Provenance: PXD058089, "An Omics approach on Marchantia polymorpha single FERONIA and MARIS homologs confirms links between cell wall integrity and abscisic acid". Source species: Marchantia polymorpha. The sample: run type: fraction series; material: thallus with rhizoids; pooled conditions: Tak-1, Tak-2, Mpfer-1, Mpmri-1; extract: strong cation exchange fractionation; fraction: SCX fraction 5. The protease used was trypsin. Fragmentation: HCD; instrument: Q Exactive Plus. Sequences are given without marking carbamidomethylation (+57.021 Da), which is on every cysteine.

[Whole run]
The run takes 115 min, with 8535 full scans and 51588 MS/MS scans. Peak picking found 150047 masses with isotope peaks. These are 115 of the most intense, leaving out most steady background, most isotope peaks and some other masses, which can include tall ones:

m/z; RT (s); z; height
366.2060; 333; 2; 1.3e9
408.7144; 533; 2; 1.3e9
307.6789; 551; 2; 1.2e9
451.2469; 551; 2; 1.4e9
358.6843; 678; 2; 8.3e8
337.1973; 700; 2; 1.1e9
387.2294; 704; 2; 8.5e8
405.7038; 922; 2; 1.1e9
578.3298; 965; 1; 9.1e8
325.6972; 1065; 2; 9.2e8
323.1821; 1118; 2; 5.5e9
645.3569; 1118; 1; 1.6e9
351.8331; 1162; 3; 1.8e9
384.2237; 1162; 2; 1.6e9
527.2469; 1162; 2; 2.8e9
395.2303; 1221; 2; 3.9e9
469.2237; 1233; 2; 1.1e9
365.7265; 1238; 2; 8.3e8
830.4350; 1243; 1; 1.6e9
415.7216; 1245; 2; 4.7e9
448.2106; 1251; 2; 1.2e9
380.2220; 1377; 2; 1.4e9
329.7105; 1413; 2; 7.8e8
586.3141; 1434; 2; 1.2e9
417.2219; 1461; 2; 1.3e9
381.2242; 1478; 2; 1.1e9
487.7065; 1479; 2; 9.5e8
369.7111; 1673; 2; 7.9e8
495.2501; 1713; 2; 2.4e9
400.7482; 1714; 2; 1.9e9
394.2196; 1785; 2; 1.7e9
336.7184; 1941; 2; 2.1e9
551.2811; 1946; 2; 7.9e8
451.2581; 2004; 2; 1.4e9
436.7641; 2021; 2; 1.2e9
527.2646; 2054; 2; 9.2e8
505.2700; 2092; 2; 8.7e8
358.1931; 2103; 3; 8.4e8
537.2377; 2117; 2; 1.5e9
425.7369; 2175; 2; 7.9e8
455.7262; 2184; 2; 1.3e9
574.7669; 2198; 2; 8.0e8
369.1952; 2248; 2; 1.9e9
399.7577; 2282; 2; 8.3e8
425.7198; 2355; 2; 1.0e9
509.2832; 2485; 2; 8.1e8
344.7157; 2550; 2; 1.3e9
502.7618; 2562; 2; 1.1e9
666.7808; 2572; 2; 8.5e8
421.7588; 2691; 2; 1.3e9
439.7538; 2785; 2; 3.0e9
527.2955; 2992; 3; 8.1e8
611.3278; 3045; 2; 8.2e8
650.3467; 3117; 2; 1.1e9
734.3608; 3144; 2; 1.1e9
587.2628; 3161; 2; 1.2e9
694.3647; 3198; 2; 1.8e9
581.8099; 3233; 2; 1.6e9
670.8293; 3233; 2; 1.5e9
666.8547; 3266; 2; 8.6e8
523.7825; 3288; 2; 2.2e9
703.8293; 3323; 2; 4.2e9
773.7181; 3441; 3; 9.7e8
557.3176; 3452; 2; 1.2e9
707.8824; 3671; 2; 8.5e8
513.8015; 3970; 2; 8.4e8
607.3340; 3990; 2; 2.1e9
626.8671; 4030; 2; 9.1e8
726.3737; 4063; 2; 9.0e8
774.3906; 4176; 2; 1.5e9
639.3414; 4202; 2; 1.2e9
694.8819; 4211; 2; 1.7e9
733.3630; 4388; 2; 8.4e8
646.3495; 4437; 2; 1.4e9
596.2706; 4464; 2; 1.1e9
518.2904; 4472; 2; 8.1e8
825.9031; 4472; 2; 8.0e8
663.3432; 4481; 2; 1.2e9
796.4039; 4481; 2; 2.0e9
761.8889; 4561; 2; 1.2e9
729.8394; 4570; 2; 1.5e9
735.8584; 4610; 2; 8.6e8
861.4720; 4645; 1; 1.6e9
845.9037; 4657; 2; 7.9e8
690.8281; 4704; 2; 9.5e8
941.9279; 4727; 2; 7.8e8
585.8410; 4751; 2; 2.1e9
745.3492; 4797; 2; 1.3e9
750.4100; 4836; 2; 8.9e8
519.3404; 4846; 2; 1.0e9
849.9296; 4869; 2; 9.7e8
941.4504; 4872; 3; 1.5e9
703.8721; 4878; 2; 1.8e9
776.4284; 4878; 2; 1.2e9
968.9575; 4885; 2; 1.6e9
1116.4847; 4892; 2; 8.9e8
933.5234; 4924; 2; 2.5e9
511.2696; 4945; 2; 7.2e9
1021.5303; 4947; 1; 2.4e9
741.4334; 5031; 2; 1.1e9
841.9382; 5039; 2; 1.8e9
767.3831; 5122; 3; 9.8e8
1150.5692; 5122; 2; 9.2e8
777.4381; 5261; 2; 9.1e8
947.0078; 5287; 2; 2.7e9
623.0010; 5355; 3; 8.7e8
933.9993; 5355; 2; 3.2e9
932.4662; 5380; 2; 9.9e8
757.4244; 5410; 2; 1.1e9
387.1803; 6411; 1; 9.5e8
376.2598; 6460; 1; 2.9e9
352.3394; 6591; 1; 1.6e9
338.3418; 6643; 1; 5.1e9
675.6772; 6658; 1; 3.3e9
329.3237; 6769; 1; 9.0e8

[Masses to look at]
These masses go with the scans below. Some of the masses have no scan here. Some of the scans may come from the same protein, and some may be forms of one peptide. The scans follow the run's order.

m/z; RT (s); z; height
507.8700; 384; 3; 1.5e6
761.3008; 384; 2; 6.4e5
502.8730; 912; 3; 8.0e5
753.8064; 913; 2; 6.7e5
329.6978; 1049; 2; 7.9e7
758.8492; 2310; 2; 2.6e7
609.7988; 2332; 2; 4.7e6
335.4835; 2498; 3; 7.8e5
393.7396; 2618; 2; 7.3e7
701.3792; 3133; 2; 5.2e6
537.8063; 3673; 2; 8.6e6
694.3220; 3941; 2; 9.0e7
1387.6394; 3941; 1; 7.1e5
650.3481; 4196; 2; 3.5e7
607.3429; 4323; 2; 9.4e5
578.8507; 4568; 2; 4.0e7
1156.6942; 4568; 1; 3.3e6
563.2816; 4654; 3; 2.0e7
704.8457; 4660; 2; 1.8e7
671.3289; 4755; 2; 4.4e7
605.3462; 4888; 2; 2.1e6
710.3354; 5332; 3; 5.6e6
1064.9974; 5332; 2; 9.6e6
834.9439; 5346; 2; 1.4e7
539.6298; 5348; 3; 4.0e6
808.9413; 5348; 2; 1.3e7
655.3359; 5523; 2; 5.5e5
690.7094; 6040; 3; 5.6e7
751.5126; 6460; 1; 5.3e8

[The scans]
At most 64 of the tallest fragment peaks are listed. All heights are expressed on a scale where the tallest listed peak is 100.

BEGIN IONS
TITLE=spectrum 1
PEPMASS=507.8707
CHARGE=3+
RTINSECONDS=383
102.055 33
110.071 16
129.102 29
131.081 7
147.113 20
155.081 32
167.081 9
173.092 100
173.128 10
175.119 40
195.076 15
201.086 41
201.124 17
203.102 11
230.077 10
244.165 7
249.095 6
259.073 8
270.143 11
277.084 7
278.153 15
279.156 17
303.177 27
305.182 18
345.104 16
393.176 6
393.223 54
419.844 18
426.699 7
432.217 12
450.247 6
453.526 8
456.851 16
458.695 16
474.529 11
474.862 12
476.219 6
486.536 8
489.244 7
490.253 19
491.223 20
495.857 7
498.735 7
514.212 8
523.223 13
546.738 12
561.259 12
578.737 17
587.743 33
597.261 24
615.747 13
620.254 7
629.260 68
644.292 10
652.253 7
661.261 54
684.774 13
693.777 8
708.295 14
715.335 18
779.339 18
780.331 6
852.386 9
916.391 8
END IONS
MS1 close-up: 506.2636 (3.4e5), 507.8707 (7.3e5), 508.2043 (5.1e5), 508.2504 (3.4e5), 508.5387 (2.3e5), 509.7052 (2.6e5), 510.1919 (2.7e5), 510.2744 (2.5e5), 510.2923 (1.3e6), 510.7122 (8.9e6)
Best hit: AEM[+15.9949]EEHAM[+15.9949]EEQR (confident)
Source protein: ABC-type xenobiotic transporter (AXG93_2550s1470, A0A176VLG8)
Ions assigned: 175.119 -> y1; 303.177 -> y2; 432.217 -> y3; 561.259 -> y4; 708.295 -> y5; 779.339 -> y6; 916.391 -> y7; 458.695 -> y7(2+); 523.223 -> y8(2+); 587.743 -> y9(2+); 661.261 -> y10(2+); 201.086 -> b2; 715.335 -> y6-CH4SO; 426.699 -> y7-CH4SO(2+); 491.223 -> y8-CH4SO(2+); 514.212 -> y8-H2O(2+); 578.737 -> y9-H2O(2+); 629.260 -> y10-CH4SO(2+); 652.253 -> y10-H2O(2+); 173.092 -> a2; 486.536 -> prec-CH4SO(3+); 102.055 -> immonium E; 110.071 -> immonium H

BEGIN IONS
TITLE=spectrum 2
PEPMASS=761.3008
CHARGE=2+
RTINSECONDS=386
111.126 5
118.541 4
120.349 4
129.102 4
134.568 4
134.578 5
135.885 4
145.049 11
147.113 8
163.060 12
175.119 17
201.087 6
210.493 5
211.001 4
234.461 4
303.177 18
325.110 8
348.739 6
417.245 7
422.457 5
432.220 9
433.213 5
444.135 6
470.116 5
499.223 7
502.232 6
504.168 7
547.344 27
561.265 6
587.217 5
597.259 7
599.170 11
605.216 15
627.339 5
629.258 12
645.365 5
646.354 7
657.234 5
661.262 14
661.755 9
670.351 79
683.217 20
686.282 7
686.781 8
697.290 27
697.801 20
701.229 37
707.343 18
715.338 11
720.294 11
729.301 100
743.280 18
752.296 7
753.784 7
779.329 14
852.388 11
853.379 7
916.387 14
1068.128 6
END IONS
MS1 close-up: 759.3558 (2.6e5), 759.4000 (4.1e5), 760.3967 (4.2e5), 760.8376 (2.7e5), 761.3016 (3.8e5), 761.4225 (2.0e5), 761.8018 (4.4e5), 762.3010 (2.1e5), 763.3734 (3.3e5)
Same neutral mass as scan 1, in a different charge state and at about the same time. Shared peaks include that scan's b2, y1, y2, y3, y4, y6, y7 and y10(2+).
Best hit: AEM[+15.9949]EEHAM[+15.9949]EEQR (confident)
Source protein: ABC-type xenobiotic transporter (AXG93_2550s1470, A0A176VLG8)
Ions assigned: 175.119 -> y1; 303.177 -> y2; 432.220 -> y3; 561.265 -> y4; 779.329 -> y6; 916.387 -> y7; 661.262 -> y10(2+); 201.087 -> b2; 715.338 -> y6-CH4SO; 629.258 -> y10-CH4SO(2+); 729.301 -> prec-CH4SO(2+); 752.296 -> prec-H2O(2+)

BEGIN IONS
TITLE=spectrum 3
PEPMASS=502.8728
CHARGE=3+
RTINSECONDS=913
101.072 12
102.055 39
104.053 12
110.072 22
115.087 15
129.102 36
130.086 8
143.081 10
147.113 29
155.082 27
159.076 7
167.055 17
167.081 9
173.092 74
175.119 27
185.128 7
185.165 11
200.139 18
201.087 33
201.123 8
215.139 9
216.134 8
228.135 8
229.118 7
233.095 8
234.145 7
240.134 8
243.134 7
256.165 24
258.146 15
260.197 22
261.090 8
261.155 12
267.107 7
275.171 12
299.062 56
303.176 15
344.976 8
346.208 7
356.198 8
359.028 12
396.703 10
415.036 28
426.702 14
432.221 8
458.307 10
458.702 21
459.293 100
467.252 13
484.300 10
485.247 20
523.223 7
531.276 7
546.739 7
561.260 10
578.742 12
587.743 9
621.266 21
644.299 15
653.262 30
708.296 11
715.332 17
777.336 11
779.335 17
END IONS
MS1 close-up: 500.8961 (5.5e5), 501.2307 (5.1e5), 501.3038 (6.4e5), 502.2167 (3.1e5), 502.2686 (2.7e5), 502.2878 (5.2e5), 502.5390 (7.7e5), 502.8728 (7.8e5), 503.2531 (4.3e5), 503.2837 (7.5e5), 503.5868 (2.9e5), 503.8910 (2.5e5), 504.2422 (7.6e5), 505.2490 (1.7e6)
Best hit: AEMEEHAM[+15.9949]EEQR selected as M+1 (confident)
Source protein: ABC-type xenobiotic transporter (AXG93_2550s1470, A0A176VLG8)
Ions assigned: 175.119 -> y1; 303.176 -> y2; 432.221 -> y3; 561.260 -> y4; 708.296 -> y5; 779.335 -> y6; 458.702 -> y7(2+); 523.223 -> y8(2+); 587.743 -> y9(2+); 653.262 -> y10(2+); 201.087 -> b2; 644.299 -> y5-CH4SO; 715.332 -> y6-CH4SO; 426.702 -> y7-CH4SO(2+); 578.742 -> y9-H2O(2+); 621.266 -> y10-CH4SO(2+); 173.092 -> a2; 101.072 -> immonium Q; 102.055 -> immonium E; 104.053 -> immonium M; 110.072 -> immonium H

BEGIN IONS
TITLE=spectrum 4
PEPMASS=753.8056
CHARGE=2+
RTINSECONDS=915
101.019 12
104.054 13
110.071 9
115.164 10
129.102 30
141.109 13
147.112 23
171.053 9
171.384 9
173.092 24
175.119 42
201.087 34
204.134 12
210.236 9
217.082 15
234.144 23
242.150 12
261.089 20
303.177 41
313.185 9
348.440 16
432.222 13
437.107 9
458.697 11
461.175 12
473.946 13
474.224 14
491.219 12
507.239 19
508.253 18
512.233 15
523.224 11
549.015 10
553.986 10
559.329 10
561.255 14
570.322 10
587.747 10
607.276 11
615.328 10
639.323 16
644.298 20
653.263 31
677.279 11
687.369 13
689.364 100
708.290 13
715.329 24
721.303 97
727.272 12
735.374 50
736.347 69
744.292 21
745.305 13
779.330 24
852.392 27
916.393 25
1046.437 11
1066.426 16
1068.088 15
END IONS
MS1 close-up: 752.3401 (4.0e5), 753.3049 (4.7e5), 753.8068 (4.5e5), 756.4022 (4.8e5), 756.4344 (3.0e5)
Best hit: AEMEEHAM[+15.9949]EEQR selected as M+1 (confident)
Source protein: ABC-type xenobiotic transporter (AXG93_2550s1470, A0A176VLG8)
Ions assigned: 175.119 -> y1; 303.177 -> y2; 432.222 -> y3; 561.255 -> y4; 708.290 -> y5; 779.330 -> y6; 916.393 -> y7; 458.697 -> y7(2+); 523.224 -> y8(2+); 587.747 -> y9(2+); 653.263 -> y10(2+); 201.087 -> b2; 461.175 -> b4; 727.272 -> b6; 644.298 -> y5-CH4SO; 852.392 -> y7-CH4SO; 491.219 -> y8-CH4SO(2+); 173.092 -> a2; 721.303 -> prec-CH4SO(2+); 744.292 -> prec-H2O(2+); 104.054 -> immonium M; 110.071 -> immonium H

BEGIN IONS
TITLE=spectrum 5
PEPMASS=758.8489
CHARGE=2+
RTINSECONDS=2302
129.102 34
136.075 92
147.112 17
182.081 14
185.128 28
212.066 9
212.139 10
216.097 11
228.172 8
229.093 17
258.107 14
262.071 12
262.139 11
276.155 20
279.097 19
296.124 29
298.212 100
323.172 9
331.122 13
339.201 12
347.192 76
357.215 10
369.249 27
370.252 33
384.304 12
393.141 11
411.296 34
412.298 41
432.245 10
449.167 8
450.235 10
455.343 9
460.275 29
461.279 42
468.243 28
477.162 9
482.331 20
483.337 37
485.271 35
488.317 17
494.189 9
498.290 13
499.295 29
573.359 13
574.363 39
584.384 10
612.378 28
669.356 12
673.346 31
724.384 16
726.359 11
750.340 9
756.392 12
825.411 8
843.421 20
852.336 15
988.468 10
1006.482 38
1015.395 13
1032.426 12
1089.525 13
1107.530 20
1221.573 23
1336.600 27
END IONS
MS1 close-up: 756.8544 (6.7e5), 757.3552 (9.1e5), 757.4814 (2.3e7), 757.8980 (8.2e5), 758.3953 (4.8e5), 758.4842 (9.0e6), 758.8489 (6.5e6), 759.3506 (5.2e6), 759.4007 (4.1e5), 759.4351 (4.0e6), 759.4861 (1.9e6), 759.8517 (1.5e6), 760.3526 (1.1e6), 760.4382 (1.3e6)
Best hit: KVEQPSSSYTNNY (confident)
Source protein: glutathione transferase (AXG93_1953s1430, A0A176VRZ6)
Ions assigned: 182.081 -> y1; 296.124 -> y2; 1032.426 -> y9; 228.172 -> b2; 357.215 -> b3; 485.271 -> b4; 669.356 -> b6; 756.392 -> b7; 843.421 -> b8; 1006.482 -> b9; 1107.530 -> b10; 1221.573 -> b11; 279.097 -> y2-NH3; 393.141 -> y3-NH3; 494.189 -> y4-NH3; 1015.395 -> y9-NH3; 339.201 -> b3-H2O; 468.243 -> b4-NH3; 825.411 -> b8-H2O; 988.468 -> b9-H2O; 1089.525 -> b10-H2O; 750.340 -> prec-NH3(2+); 136.075 -> immonium Y

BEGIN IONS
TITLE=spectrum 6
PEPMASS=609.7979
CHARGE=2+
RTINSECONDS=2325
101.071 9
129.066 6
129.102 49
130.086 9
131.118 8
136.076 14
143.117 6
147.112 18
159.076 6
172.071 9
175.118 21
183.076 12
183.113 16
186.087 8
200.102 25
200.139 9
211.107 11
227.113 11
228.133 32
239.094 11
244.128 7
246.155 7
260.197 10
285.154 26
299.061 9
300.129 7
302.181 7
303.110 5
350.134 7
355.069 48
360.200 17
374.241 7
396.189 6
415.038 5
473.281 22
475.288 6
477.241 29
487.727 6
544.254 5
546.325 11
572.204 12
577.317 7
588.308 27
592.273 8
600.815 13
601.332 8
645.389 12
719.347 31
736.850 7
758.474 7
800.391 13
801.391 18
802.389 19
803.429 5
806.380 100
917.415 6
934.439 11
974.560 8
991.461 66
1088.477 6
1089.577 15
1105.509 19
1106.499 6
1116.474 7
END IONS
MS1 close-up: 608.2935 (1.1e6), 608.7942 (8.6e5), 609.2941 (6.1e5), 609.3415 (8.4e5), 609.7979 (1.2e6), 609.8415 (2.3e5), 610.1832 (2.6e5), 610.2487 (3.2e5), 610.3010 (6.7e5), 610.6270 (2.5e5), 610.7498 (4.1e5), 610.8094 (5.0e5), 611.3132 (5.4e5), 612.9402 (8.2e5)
Best hit: INGQSMDINAR (confident)
Source protein: ABC-type xenobiotic transporter (AXG93_2550s1470, A0A176VLG8)
Ions assigned: 175.118 -> y1; 246.155 -> y2; 360.200 -> y3; 473.281 -> y4; 588.308 -> y5; 719.347 -> y6; 806.380 -> y7; 934.439 -> y8; 991.461 -> y9; 1105.509 -> y10; 228.133 -> b2; 285.154 -> b3; 917.415 -> y8-NH3; 1088.477 -> y10-NH3; 544.254 -> y10-H2O(2+); 211.107 -> b2-NH3; 396.189 -> b4-NH3; 200.139 -> a2; 172.071 -> internal-NG; 186.087 -> internal-GQ; 300.129 -> internal-NGQ; 101.071 -> immonium Q

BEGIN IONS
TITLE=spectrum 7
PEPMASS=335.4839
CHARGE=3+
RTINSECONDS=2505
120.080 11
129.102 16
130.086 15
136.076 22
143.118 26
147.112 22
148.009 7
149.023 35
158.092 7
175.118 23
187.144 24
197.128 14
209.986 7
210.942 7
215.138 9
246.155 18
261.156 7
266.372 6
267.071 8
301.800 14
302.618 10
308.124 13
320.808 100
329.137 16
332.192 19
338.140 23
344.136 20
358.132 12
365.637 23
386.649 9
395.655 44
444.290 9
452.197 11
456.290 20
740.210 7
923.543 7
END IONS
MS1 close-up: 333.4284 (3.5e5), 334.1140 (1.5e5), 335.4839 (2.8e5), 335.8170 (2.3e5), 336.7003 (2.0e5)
Best hit: TLDVYEAR plus a calcium ion in place of two protons (+37.947 Da), site not determined (fairly confident)
Source protein: glutathione transferase (AXG93_1953s1430, A0A176VRZ6)
Ions assigned: 175.118 -> y1; 246.155 -> y2; 338.140 -> y5(2+); 395.655 -> y6(2+); 452.197 -> y7(2+); 301.800 -> y7(3+); 215.138 -> b2; 158.092 -> y1-NH3; 329.137 -> y5-H2O(2+); 386.649 -> y6-H2O(2+); 197.128 -> b2-H2O; 187.144 -> a2; 136.076 -> immonium Y

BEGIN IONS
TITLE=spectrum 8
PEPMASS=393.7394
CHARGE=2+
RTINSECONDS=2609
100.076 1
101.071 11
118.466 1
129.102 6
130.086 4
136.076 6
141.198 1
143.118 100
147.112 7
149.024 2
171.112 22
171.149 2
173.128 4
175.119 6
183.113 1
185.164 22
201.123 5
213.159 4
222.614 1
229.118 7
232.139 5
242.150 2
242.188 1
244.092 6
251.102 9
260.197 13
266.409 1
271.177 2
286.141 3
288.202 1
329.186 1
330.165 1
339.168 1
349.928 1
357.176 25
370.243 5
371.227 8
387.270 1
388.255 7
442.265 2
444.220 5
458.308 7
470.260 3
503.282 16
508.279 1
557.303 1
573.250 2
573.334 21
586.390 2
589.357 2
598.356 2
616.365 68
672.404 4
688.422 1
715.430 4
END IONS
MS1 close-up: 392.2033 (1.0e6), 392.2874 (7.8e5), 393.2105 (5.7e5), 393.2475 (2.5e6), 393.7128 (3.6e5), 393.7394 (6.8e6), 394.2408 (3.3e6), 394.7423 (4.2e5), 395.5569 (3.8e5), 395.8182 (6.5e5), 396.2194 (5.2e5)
Best hit: AVLDQLK (confident)
Source protein: Rubisco LSMT substrate-binding domain-containing protein (AXG93_4876s1110, A0A176WC59)
Ions assigned: 147.112 -> y1; 260.197 -> y2; 388.255 -> y3; 503.282 -> y4; 616.365 -> y5; 715.430 -> y6; 171.112 -> b2; 129.102 -> y1-H2O; 130.086 -> y1-NH3; 242.188 -> y2-H2O; 370.243 -> y3-H2O; 371.227 -> y3-NH3; 598.356 -> y5-H2O; 143.118 -> a2; 185.164 -> internal-VL-CO; 201.123 -> internal-LD-CO; 213.159 -> internal-VL; 229.118 -> internal-LD; 242.150 -> internal-QL; 244.092 -> internal-DQ; 357.176 -> internal-LDQ; 470.260 -> internal-LDQL; 101.071 -> immonium Q

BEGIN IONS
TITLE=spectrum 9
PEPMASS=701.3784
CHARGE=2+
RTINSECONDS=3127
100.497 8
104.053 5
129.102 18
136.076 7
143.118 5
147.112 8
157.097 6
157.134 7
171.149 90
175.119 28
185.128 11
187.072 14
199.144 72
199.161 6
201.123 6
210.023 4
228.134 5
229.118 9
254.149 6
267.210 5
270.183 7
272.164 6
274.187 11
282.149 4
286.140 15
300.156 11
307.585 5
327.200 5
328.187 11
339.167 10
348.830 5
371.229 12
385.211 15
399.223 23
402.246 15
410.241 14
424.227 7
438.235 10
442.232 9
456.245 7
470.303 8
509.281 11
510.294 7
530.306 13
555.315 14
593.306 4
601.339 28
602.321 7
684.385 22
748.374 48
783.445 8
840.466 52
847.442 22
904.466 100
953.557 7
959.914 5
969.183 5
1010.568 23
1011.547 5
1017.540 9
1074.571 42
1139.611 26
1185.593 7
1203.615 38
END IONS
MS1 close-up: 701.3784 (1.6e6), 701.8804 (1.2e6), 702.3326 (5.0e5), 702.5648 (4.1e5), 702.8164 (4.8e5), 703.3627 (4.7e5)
Best hit: VVEGLGVM[+15.9949]AQQVR (confident)
Source protein: ABC-type xenobiotic transporter (AXG93_2550s1470, A0A176VLG8)
Ions assigned: 175.119 -> y1; 274.187 -> y2; 402.246 -> y3; 530.306 -> y4; 601.339 -> y5; 748.374 -> y6; 847.442 -> y7; 424.227 -> y7(2+); 904.466 -> y8; 1017.540 -> y9; 509.281 -> y9(2+); 1074.571 -> y10; 1203.615 -> y11; 602.321 -> y11(2+); 199.144 -> b2; 328.187 -> b3; 385.211 -> b4; 555.315 -> b6; 783.445 -> y7-CH4SO; 840.466 -> y8-CH4SO; 953.557 -> y9-CH4SO; 1010.568 -> y10-CH4SO; 1139.611 -> y11-CH4SO; 1185.593 -> y11-H2O; 593.306 -> y11-H2O(2+); 171.149 -> a2; 129.102 -> internal-GV-CO; 157.097 -> internal-GV; 187.072 -> internal-EG; 201.123 -> internal-VE-CO; 228.134 -> internal-QV; 229.118 -> internal-VE; 270.183 -> internal-LGV; 286.140 -> internal-VEG; 300.156 -> internal-EGL; 327.200 -> internal-GLGV; 399.223 -> internal-VEGL; 104.053 -> immonium M

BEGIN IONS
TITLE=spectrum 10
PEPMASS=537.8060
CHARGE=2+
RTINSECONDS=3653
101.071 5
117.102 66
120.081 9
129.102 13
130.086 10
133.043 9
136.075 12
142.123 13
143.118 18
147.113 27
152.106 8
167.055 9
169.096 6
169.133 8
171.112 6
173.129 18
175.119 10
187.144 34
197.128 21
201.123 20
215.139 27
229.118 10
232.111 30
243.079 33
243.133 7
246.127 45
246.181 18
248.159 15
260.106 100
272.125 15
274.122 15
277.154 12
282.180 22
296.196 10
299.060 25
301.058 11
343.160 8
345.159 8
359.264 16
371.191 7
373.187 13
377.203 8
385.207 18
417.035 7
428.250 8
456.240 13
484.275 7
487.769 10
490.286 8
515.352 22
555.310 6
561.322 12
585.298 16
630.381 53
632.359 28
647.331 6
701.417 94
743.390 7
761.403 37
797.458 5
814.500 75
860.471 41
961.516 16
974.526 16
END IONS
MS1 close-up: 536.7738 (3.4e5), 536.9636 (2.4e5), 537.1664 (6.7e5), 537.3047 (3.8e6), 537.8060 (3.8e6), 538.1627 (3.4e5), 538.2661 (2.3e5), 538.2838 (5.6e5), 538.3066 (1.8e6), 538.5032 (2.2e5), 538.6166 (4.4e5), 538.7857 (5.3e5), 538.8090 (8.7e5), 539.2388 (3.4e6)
Best hit: LTVEAALETK (confident)
Source protein: Rubisco LSMT substrate-binding domain-containing protein (AXG93_4876s1110, A0A176WC59)
Ions assigned: 147.113 -> y1; 248.159 -> y2; 377.203 -> y3; 490.286 -> y4; 561.322 -> y5; 632.359 -> y6; 761.403 -> y7; 860.471 -> y8; 961.516 -> y9; 215.139 -> b2; 129.102 -> y1-H2O; 130.086 -> y1-NH3; 743.390 -> y7-H2O; 197.128 -> b2-H2O; 296.196 -> b3-H2O; 187.144 -> a2; 272.125 -> internal-EAA; 371.191 -> internal-VEAA; 385.207 -> internal-EAAL

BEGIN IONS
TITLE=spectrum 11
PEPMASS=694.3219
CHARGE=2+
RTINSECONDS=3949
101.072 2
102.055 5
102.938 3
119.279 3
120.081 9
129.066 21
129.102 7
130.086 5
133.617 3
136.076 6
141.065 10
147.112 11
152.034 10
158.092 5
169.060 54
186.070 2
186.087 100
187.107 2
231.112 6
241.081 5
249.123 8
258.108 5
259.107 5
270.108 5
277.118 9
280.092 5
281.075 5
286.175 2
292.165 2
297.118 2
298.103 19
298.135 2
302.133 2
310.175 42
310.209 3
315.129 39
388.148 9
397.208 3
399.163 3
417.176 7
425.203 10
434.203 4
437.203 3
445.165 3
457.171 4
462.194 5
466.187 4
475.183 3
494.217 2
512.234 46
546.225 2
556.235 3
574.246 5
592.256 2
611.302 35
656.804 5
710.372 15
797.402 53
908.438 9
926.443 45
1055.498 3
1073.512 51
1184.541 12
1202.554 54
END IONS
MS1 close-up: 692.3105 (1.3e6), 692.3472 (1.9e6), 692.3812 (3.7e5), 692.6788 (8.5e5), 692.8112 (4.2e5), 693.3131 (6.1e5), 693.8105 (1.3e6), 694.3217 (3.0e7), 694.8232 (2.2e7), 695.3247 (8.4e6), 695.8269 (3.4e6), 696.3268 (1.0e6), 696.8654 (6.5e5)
Best hit: GQEFESVVSDYK (confident)
Source protein: glutathione transferase (AXG93_1953s1430, A0A176VRZ6)
Ions assigned: 147.112 -> y1; 310.175 -> y2; 425.203 -> y3; 512.234 -> y4; 611.302 -> y5; 710.372 -> y6; 797.402 -> y7; 926.443 -> y8; 1073.512 -> y9; 1202.554 -> y10; 186.087 -> b2; 315.129 -> b3; 462.194 -> b4; 129.102 -> y1-H2O; 130.086 -> y1-NH3; 292.165 -> y2-H2O; 908.438 -> y8-H2O; 1055.498 -> y9-H2O; 1184.541 -> y10-H2O; 656.804 -> y11-H2O(2+); 169.060 -> b2-NH3; 297.118 -> b3-H2O; 298.103 -> b3-NH3; 158.092 -> a2; 434.203 -> a4; 187.107 -> internal-SV; 249.123 -> internal-EF-CO; 258.108 -> internal-QE; 259.107 -> internal-EF-H2O; 277.118 -> internal-EF; 286.175 -> internal-SVV; 302.133 -> internal-VSD; 101.072 -> immonium Q; 102.055 -> immonium E; 120.081 -> immonium F; 136.076 -> immonium Y

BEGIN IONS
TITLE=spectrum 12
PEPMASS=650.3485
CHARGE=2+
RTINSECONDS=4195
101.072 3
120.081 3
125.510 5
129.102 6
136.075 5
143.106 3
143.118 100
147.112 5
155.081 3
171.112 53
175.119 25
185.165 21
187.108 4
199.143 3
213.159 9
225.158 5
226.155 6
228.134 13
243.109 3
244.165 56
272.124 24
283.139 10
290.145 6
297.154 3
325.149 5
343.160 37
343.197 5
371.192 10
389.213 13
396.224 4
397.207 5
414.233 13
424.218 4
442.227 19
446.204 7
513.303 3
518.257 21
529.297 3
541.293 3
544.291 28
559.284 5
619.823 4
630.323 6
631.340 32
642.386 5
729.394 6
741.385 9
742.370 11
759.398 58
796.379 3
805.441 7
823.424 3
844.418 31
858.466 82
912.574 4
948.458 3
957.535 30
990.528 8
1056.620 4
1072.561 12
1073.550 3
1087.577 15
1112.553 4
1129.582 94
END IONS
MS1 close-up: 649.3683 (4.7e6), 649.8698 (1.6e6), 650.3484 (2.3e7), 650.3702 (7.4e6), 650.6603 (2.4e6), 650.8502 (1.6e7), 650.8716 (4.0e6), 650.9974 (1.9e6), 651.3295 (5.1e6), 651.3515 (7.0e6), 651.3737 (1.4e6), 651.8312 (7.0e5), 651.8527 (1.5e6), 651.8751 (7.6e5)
Best hit: AVGDVVQLEVDR (confident)
Source protein: Rubisco LSMT substrate-binding domain-containing protein (AXG93_4876s1110, A0A176WC59)
Ions assigned: 175.119 -> y1; 290.145 -> y2; 389.213 -> y3; 518.257 -> y4; 631.340 -> y5; 759.398 -> y6; 858.466 -> y7; 957.535 -> y8; 1072.561 -> y9; 1129.582 -> y10; 171.112 -> b2; 228.134 -> b3; 343.160 -> b4; 442.227 -> b5; 541.293 -> b6; 741.385 -> y6-H2O; 742.370 -> y6-NH3; 1112.553 -> y10-NH3; 325.149 -> b4-H2O; 424.218 -> b5-H2O; 143.118 -> a2; 414.233 -> a5; 513.303 -> a6; 199.143 -> internal-VV; 272.124 -> internal-VGD; 371.192 -> internal-QLE; 101.072 -> immonium Q

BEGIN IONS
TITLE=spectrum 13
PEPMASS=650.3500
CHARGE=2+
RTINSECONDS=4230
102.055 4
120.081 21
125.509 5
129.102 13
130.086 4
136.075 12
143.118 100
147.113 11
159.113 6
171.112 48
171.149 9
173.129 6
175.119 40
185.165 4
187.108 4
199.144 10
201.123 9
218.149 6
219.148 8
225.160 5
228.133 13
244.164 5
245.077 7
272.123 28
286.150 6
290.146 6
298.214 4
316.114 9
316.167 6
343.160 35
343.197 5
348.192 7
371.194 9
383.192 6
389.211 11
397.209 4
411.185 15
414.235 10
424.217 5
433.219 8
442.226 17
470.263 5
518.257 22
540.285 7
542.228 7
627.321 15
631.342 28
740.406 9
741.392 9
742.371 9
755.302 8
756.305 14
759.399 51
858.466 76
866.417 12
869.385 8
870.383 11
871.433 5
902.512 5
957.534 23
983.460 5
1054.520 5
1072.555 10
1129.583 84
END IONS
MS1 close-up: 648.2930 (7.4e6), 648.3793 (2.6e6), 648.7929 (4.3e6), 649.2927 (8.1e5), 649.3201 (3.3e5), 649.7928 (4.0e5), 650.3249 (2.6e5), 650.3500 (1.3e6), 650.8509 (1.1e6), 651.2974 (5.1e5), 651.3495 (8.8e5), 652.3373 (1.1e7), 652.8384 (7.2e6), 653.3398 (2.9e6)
The same precursor as scan 12. Shared peaks include that scan's y3, y4, y5, y6, y7, y8, y9 and y10.
Best hit: AVGDVVQLEVDR (confident)
Source protein: Rubisco LSMT substrate-binding domain-containing protein (AXG93_4876s1110, A0A176WC59)
Ions assigned: 175.119 -> y1; 290.146 -> y2; 389.211 -> y3; 518.257 -> y4; 631.342 -> y5; 759.399 -> y6; 858.466 -> y7; 957.534 -> y8; 1072.555 -> y9; 1129.583 -> y10; 171.112 -> b2; 228.133 -> b3; 343.160 -> b4; 442.226 -> b5; 741.392 -> y6-H2O; 742.371 -> y6-NH3; 371.194 -> y6-H2O(2+); 470.263 -> y8-H2O(2+); 424.217 -> b5-H2O; 143.118 -> a2; 414.235 -> a5; 171.149 -> internal-VV-CO; 199.144 -> internal-VV; 272.123 -> internal-VGD; 102.055 -> immonium E

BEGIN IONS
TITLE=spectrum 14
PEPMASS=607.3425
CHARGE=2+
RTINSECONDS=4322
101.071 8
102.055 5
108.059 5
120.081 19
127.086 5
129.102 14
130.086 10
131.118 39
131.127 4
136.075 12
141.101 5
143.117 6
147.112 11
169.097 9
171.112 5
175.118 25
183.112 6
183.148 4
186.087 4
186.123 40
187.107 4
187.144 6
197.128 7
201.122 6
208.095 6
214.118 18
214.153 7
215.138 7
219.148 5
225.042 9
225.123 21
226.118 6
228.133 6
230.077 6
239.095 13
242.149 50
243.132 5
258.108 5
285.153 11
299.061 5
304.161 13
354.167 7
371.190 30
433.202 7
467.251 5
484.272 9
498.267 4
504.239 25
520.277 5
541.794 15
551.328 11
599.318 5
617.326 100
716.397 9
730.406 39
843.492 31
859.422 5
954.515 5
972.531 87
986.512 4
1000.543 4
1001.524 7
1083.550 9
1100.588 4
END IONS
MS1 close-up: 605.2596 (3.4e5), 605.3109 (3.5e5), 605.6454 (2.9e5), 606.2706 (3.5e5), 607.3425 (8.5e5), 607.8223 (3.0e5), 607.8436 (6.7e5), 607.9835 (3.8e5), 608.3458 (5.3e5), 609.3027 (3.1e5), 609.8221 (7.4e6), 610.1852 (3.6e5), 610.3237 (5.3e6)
Best hit: LQELLLAEER (confident)
Source protein: ABC-type xenobiotic transporter (AXG93_2550s1470, A0A176VLG8)
Ions assigned: 175.118 -> y1; 304.161 -> y2; 433.202 -> y3; 504.239 -> y4; 617.326 -> y5; 730.406 -> y6; 843.492 -> y7; 972.531 -> y8; 1100.588 -> y9; 242.149 -> b2; 371.190 -> b3; 484.272 -> b4; 599.318 -> y5-H2O; 954.515 -> y8-H2O; 541.794 -> y9-H2O(2+); 225.123 -> b2-NH3; 354.167 -> b3-NH3; 467.251 -> b4-NH3; 214.153 -> a2; 215.138 -> internal-EL-CO; 243.132 -> internal-EL; 258.108 -> internal-QE; 101.071 -> immonium Q; 102.055 -> immonium E

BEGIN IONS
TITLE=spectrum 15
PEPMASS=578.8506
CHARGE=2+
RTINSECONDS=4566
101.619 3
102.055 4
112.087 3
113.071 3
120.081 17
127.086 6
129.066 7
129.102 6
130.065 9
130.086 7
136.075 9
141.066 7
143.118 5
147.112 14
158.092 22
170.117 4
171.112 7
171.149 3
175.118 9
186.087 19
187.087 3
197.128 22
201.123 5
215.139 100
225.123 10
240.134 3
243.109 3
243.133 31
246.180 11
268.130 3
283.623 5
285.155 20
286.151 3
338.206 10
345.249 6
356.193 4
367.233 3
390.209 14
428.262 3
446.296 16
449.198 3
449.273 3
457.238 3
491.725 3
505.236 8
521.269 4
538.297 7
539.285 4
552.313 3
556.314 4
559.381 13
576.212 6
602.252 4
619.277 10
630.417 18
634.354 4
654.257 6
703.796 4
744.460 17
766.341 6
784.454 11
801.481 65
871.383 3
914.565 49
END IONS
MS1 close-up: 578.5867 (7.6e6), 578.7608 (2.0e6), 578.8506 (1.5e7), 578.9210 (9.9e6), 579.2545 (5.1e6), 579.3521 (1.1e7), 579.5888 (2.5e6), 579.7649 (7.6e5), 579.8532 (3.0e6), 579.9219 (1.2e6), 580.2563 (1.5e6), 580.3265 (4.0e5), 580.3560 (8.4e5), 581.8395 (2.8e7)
Best hit: EILGNALTVVK (confident)
Source protein: Rubisco LSMT substrate-binding domain-containing protein (AXG93_4876s1110, A0A176WC59)
Ions assigned: 147.112 -> y1; 246.180 -> y2; 345.249 -> y3; 446.296 -> y4; 559.381 -> y5; 630.417 -> y6; 744.460 -> y7; 801.481 -> y8; 914.565 -> y9; 243.133 -> b2; 129.102 -> y1-H2O; 130.086 -> y1-NH3; 784.454 -> y8-NH3; 449.273 -> y9-NH3(2+); 225.123 -> b2-H2O; 338.206 -> b3-H2O; 102.055 -> a1; 215.139 -> a2; 143.118 -> internal-LG-CO; 158.092 -> internal-NA-CO; 171.112 -> internal-LG; 186.087 -> internal-NA; 201.123 -> internal-TV; 243.109 -> internal-GNA; 285.155 -> internal-LGN; 356.193 -> internal-LGNA

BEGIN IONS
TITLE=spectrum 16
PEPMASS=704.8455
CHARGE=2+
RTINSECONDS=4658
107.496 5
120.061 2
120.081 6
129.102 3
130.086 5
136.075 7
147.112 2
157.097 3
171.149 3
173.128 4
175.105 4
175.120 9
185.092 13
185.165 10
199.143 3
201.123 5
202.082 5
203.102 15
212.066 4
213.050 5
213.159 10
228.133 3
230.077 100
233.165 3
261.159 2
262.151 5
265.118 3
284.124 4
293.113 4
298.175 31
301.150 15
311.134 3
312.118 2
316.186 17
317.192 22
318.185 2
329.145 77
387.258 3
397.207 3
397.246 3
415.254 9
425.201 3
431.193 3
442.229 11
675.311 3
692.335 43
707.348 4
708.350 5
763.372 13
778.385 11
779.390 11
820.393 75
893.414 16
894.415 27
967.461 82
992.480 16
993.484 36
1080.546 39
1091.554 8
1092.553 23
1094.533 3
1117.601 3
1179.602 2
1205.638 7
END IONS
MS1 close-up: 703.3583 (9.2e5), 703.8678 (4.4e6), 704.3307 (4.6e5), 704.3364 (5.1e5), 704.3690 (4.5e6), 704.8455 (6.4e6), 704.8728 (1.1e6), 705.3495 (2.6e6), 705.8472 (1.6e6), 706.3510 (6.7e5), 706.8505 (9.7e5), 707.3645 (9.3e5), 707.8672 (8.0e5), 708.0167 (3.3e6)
Best hit: DNVLFGAPYDAAR (confident)
Source protein: ABC-type xenobiotic transporter (AXG93_2550s1470, A0A176VLG8)
Ions assigned: 175.120 -> y1; 317.192 -> y3; 692.335 -> y6; 763.372 -> y7; 820.393 -> y8; 967.461 -> y9; 1080.546 -> y10; 230.077 -> b2; 329.145 -> b3; 442.229 -> b4; 675.311 -> y6-NH3; 212.066 -> b2-H2O; 213.050 -> b2-NH3; 311.134 -> b3-H2O; 312.118 -> b3-NH3; 425.201 -> b4-NH3; 202.082 -> a2; 301.150 -> a3; 185.165 -> internal-VL-CO; 213.159 -> internal-VL; 233.165 -> internal-LF-CO; 261.159 -> internal-LF; 120.081 -> immonium F; 136.075 -> immonium Y
Another precursor seems to contribute: TTIVVDASNMLSR, 2+, precursor 703.87. Ions: 203.102 -> b2; 262.151 -> y2; 316.186 -> b3; 415.254 -> b4; 707.348 -> y6; 778.385 -> y7; 893.414 -> y8; 992.480 -> y9; 1091.554 -> y10

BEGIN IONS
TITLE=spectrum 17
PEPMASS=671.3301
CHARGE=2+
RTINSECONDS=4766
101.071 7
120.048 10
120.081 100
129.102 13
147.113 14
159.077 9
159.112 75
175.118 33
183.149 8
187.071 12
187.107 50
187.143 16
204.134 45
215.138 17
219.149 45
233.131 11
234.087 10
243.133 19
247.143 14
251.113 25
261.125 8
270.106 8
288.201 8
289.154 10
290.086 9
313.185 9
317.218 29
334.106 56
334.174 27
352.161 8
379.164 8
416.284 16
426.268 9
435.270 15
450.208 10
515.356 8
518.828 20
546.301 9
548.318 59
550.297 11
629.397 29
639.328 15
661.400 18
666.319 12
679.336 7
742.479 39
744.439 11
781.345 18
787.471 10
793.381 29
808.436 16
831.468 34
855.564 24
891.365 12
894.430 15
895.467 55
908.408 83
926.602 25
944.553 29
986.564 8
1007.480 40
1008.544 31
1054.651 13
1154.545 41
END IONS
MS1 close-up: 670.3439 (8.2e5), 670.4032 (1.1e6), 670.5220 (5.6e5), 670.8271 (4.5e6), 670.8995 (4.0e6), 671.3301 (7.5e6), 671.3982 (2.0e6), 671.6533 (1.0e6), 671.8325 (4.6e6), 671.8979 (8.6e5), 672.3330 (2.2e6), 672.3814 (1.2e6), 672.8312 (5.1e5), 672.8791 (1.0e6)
Best hit: DAM[+15.9949]LSM[+15.9949]LPYLR (confident)
Source protein: Rubisco LSMT substrate-binding domain-containing protein (AXG93_4876s1110, A0A176WC59)
Ions assigned: 175.118 -> y1; 288.201 -> y2; 548.318 -> y4; 661.400 -> y5; 808.436 -> y6; 895.467 -> y7; 1008.544 -> y8; 187.071 -> b2; 334.106 -> b3; 744.439 -> y6-CH4SO; 831.468 -> y7-CH4SO; 944.553 -> y8-CH4SO; 270.106 -> b3-CH4SO; 159.077 -> a2; 639.328 -> prec-CH4SO(2+)
Another precursor seems to contribute: SVFVDNEDFLR, 2+, precursor 670.83. Ions: 187.107 -> b2; 334.174 -> b3; 435.270 -> y3; 550.297 -> y4; 679.336 -> y5; 793.381 -> y6; 908.408 -> y7; 1007.480 -> y8; 1154.545 -> y9

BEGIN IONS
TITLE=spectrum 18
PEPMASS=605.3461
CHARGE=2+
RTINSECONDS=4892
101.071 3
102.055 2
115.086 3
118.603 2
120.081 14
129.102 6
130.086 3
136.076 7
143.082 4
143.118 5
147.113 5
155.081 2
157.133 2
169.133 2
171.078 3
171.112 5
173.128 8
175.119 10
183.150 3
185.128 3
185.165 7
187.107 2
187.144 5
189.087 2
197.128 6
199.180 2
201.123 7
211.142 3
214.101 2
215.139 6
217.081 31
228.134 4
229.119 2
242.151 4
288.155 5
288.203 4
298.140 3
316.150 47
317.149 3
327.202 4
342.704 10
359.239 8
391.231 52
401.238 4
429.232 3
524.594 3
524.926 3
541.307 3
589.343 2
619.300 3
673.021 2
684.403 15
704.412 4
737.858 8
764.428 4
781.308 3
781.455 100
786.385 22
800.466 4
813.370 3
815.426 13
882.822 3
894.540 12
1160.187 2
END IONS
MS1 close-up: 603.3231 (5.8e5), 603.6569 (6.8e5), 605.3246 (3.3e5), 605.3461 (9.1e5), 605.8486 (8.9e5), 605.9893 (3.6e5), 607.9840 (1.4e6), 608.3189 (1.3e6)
Best hit: TDVLPPLDLAR (confident)
Source protein: EngB-type G domain-containing protein (Mp_4g06570, A0AAF6B731)
Ions assigned: 175.119 -> y1; 359.239 -> y3; 684.403 -> y6; 342.704 -> y6(2+); 781.455 -> y7; 391.231 -> y7(2+); 894.540 -> y8; 217.081 -> b2; 316.150 -> b3; 429.232 -> b4; 764.428 -> y7-NH3; 298.140 -> b3-H2O; 189.087 -> a2; 288.155 -> a3; 401.238 -> a4; 157.133 -> internal-LA-CO; 183.150 -> internal-LP-CO; 185.128 -> internal-LA; 201.123 -> internal-LD-CO; 211.142 -> internal-LP; 229.119 -> internal-LD

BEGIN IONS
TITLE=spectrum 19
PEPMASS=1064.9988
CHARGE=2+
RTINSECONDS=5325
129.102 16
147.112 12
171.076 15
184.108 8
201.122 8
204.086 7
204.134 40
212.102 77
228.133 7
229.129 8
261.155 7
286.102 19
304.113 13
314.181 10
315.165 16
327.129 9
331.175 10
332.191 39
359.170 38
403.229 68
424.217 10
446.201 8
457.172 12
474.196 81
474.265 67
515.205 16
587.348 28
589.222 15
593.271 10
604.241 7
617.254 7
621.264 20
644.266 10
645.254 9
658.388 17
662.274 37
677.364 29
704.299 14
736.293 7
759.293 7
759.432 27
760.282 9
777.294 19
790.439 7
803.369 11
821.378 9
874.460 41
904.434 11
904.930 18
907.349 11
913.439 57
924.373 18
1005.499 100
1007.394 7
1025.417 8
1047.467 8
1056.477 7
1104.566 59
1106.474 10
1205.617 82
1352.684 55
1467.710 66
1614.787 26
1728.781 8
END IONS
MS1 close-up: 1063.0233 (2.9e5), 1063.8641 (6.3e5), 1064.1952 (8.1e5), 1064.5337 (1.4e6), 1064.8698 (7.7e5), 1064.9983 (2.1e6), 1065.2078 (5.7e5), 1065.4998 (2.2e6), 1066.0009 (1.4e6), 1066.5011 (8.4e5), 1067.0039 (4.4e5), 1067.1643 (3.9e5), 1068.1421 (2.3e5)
Best hit: STDPNFDFTVMDTALAAQGK (confident)
Source protein: glutathione transferase (AXG93_1953s1430, A0A176VRZ6)
Ions assigned: 147.112 -> y1; 204.134 -> y2; 332.191 -> y3; 403.229 -> y4; 474.265 -> y5; 587.348 -> y6; 658.388 -> y7; 759.432 -> y8; 874.460 -> y9; 1005.499 -> y10; 1104.566 -> y11; 1205.617 -> y12; 1352.684 -> y13; 1467.710 -> y14; 1614.787 -> y15; 913.439 -> y17(2+); 304.113 -> b3; 515.205 -> b5; 662.274 -> b6; 924.373 -> b8; 1025.417 -> b9; 129.102 -> y1-H2O; 314.181 -> y3-H2O; 315.165 -> y3-NH3; 904.434 -> y17-H2O(2+); 904.930 -> y17-NH3(2+); 171.076 -> b2-H2O; 286.102 -> b3-H2O; 644.266 -> b6-H2O; 645.254 -> b6-NH3; 759.293 -> b7-H2O; 760.282 -> b7-NH3; 907.349 -> b8-NH3; 1106.474 -> b10-H2O; 1056.477 -> prec-NH3(2+); 184.108 -> internal-PN-CO; 201.122 -> internal-TV; 212.102 -> internal-PN; 327.129 -> internal-DPN; 359.170 -> internal-PNF; 474.196 -> internal-DPNF; 621.264 -> internal-PNFDF

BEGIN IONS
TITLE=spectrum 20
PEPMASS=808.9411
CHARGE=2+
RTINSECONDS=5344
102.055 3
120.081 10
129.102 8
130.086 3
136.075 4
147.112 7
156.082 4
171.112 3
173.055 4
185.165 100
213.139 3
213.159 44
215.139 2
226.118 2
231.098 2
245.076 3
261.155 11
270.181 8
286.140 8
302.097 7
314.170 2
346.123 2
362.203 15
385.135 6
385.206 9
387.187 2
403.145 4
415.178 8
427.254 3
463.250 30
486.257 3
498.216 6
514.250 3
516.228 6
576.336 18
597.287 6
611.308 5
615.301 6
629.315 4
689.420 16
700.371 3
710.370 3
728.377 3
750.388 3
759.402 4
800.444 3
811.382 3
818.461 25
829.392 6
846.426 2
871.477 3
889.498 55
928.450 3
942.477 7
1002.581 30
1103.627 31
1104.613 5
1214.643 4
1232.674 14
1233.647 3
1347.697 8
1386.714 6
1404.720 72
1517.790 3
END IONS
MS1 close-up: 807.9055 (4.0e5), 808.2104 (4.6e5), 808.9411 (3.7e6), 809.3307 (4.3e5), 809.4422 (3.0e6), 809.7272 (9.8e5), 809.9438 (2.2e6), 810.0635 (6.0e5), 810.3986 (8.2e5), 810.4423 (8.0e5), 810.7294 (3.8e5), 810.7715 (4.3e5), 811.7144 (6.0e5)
Best hit: VLGDETLAELLTTNK (confident)
Source protein: Rubisco LSMT substrate-binding domain-containing protein (AXG93_4876s1110, A0A176WC59)
Ions assigned: 147.112 -> y1; 261.155 -> y2; 362.203 -> y3; 463.250 -> y4; 576.336 -> y5; 689.420 -> y6; 818.461 -> y7; 889.498 -> y8; 1002.581 -> y9; 1103.627 -> y10; 1232.674 -> y11; 1347.697 -> y12; 1404.720 -> y13; 1517.790 -> y14; 759.402 -> y14(2+); 213.159 -> b2; 270.181 -> b3; 385.206 -> b4; 514.250 -> b5; 615.301 -> b6; 728.377 -> b7; 129.102 -> y1-H2O; 130.086 -> y1-NH3; 800.444 -> y7-H2O; 1386.714 -> y13-H2O; 597.287 -> b6-H2O; 710.370 -> b7-H2O; 185.165 -> a2; 486.257 -> a5; 171.112 -> internal-LG; 173.055 -> internal-GD; 215.139 -> internal-TL; 231.098 -> internal-ET; 245.076 -> internal-DE; 286.140 -> internal-LGD; 302.097 -> internal-GDE; 314.170 -> internal-LAE; 346.123 -> internal-DET; 403.145 -> internal-GDET; 427.254 -> internal-LAEL; 102.055 -> immonium E

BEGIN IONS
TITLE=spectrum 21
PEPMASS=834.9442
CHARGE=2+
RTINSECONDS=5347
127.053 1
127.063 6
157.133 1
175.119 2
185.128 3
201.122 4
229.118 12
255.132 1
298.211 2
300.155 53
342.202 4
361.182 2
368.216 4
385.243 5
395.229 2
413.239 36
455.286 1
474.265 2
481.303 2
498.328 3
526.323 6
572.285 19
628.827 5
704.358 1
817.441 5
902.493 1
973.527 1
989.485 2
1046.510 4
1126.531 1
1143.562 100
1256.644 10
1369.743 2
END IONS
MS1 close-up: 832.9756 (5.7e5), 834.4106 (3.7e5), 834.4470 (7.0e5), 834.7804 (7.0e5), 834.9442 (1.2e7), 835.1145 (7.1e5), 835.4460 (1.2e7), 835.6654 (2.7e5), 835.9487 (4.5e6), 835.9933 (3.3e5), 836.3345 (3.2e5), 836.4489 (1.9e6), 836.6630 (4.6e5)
Best hit: DLALLPGGDLTEIGER (confident)
Source protein: ABC-type xenobiotic transporter (AXG93_2550s1470, A0A176VLG8)
Ions assigned: 175.119 -> y1; 361.182 -> y3; 474.265 -> y4; 704.358 -> y6; 817.441 -> y7; 989.485 -> y9; 1046.510 -> y10; 1143.562 -> y11; 572.285 -> y11(2+); 1256.644 -> y12; 628.827 -> y12(2+); 229.118 -> b2; 300.155 -> b3; 413.239 -> b4; 526.323 -> b5; 1126.531 -> y11-NH3; 395.229 -> b4-H2O; 201.122 -> a2; 385.243 -> a4; 498.328 -> a5; 157.133 -> internal-LA-CO; 185.128 -> internal-LA; 298.211 -> internal-LAL

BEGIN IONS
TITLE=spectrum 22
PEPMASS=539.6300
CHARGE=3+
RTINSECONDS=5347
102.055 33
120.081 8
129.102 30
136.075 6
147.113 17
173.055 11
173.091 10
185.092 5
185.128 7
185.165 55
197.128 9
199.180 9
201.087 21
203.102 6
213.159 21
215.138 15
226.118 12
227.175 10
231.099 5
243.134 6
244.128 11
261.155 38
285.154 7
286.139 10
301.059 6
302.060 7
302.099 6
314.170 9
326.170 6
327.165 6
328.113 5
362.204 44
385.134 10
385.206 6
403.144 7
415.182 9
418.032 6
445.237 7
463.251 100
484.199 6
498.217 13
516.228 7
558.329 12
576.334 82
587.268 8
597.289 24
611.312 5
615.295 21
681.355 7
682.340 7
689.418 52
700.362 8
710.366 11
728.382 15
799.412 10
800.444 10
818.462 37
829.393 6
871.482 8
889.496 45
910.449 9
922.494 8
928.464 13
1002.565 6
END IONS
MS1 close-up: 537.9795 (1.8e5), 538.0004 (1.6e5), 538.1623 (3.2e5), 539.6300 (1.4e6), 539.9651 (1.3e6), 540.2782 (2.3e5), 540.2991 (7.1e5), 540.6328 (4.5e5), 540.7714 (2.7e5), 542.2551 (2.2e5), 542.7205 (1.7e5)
The same neutral mass as scan 20, in a different charge state and at about the same time. Shared peaks include scan 20's y1, y2, y3, y4, y5, y6, y7 and y8.
Best hit: VLGDETLAELLTTNK (confident)
Source protein: Rubisco LSMT substrate-binding domain-containing protein (AXG93_4876s1110, A0A176WC59)
Ions assigned: 147.113 -> y1; 261.155 -> y2; 362.204 -> y3; 463.251 -> y4; 576.334 -> y5; 689.418 -> y6; 818.462 -> y7; 889.496 -> y8; 213.159 -> b2; 385.206 -> b4; 615.295 -> b6; 728.382 -> b7; 799.412 -> b8; 928.464 -> b9; 129.102 -> y1-H2O; 244.128 -> y2-NH3; 173.091 -> y3-NH3(2+); 445.237 -> y4-H2O; 558.329 -> y5-H2O; 800.444 -> y7-H2O; 871.482 -> y8-H2O; 597.289 -> b6-H2O; 710.366 -> b7-H2O; 910.449 -> b9-H2O; 185.165 -> a2; 173.055 -> internal-GD; 185.092 -> internal-TT-H2O; 185.128 -> internal-LA; 197.128 -> internal-TL-H2O; 199.180 -> internal-LL-CO; 201.087 -> internal-AE; 203.102 -> internal-TT; 215.138 -> internal-TL; 227.175 -> internal-LL; 231.099 -> internal-ET; 243.134 -> internal-EL; 286.139 -> internal-LGD; 302.099 -> internal-GDE; 314.170 -> internal-LAE; 403.144 -> internal-GDET; 415.182 -> internal-LGDE; 102.055 -> immonium E

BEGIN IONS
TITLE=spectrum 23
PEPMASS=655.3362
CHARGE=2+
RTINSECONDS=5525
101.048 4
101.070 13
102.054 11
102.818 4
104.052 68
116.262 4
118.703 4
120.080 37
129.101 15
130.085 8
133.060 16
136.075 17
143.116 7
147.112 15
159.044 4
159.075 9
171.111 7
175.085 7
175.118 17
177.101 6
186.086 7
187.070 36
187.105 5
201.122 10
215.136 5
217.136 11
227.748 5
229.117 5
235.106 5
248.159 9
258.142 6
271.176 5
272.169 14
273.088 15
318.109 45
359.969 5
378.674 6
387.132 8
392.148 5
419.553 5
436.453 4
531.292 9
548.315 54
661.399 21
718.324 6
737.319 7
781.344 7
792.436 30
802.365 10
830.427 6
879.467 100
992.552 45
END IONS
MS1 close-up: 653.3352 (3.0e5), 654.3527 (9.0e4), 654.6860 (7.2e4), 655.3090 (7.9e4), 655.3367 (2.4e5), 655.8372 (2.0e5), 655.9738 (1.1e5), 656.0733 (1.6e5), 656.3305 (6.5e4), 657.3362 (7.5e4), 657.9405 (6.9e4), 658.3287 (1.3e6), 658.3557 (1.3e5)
Compared with scan 17, the neutral mass is about 31.99 Da lighter. Shared peaks include scan 17's b2, y1, y4 and y5.
Best hit: DAMLSMLPYLR (confident)
Source protein: Rubisco LSMT substrate-binding domain-containing protein (AXG93_4876s1110, A0A176WC59)
Ions assigned: 175.118 -> y1; 548.315 -> y4; 661.399 -> y5; 792.436 -> y6; 879.467 -> y7; 992.552 -> y8; 187.070 -> b2; 318.109 -> b3; 271.176 -> y2-NH3; 531.292 -> y4-NH3; 159.075 -> a2; 201.122 -> internal-LS; 104.052 -> immonium M; 136.075 -> immonium Y

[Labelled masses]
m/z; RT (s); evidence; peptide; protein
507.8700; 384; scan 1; AEM[+15.9949]EEHAM[+15.9949]EEQR; ABC-type xenobiotic transporter (A0A176VLG8)
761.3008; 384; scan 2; AEM[+15.9949]EEHAM[+15.9949]EEQR; ABC-type xenobiotic transporter (A0A176VLG8)
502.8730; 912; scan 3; AEMEEHAM[+15.9949]EEQR selected as M+1; ABC-type xenobiotic transporter (A0A176VLG8)
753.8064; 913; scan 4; AEMEEHAM[+15.9949]EEQR selected as M+1; ABC-type xenobiotic transporter (A0A176VLG8)
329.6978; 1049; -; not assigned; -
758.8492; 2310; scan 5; KVEQPSSSYTNNY; glutathione transferase (A0A176VRZ6)
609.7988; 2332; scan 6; INGQSMDINAR; ABC-type xenobiotic transporter (A0A176VLG8)
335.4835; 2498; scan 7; TLDVYEAR with a calcium ion in place of two protons (+37.947 Da) (unlocalised); glutathione transferase (A0A176VRZ6)
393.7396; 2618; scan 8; AVLDQLK; Rubisco LSMT substrate-binding domain-containing protein (A0A176WC59)
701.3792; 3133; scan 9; VVEGLGVM[+15.9949]AQQVR; ABC-type xenobiotic transporter (A0A176VLG8)
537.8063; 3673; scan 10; LTVEAALETK; Rubisco LSMT substrate-binding domain-containing protein (A0A176WC59)
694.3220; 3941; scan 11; GQEFESVVSDYK; glutathione transferase (A0A176VRZ6)
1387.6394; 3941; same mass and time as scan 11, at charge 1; GQEFESVVSDYK; glutathione transferase (A0A176VRZ6)
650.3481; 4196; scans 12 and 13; AVGDVVQLEVDR; Rubisco LSMT substrate-binding domain-containing protein (A0A176WC59)
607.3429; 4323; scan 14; LQELLLAEER; ABC-type xenobiotic transporter (A0A176VLG8)
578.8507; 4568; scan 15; EILGNALTVVK; Rubisco LSMT substrate-binding domain-containing protein (A0A176WC59)
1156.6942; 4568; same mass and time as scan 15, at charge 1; EILGNALTVVK; Rubisco LSMT substrate-binding domain-containing protein (A0A176WC59)
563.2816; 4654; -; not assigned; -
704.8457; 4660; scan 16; DNVLFGAPYDAAR; ABC-type xenobiotic transporter (A0A176VLG8)
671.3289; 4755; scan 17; DAM[+15.9949]LSM[+15.9949]LPYLR; Rubisco LSMT substrate-binding domain-containing protein (A0A176WC59)
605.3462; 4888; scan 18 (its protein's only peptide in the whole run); TDVLPPLDLAR; EngB-type G domain-containing protein (A0AAF6B731) (rests on one peptide)
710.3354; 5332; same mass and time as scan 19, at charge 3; STDPNFDFTVMDTALAAQGK; glutathione transferase (A0A176VRZ6)
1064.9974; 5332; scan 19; STDPNFDFTVMDTALAAQGK; glutathione transferase (A0A176VRZ6)
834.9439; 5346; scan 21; DLALLPGGDLTEIGER; ABC-type xenobiotic transporter (A0A176VLG8)
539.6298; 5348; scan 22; VLGDETLAELLTTNK; Rubisco LSMT substrate-binding domain-containing protein (A0A176WC59)
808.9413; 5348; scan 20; VLGDETLAELLTTNK; Rubisco LSMT substrate-binding domain-containing protein (A0A176WC59)
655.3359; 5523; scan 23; DAMLSMLPYLR; Rubisco LSMT substrate-binding domain-containing protein (A0A176WC59)
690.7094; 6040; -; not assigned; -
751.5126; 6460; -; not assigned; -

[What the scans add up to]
- Scans 1, 2, 3, 4, 6, 9, 14, 16 and 21: 6 peptides of ABC-type xenobiotic transporter (AXG93_2550s1470, A0A176VLG8). These scans cover residues 594-603, 701-713, 726-741, 1129-1139, 1506-1517 and 1600-1612 of its 1640 residues.
- Scans 5, 7, 11 and 19: 4 peptides of glutathione transferase (AXG93_1953s1430, A0A176VRZ6). These scans cover residues 25-36, 118-145 and 204-216 of its 216 residues.
- Scans 8, 10, 12, 13, 15, 17, 20, 22 and 23: 6 peptides of Rubisco LSMT substrate-binding domain-containing protein (AXG93_4876s1110, A0A176WC59). These scans cover residues 169-183, 335-346, 382-391, 422-432, 464-470 and 512-522 of its 545 residues.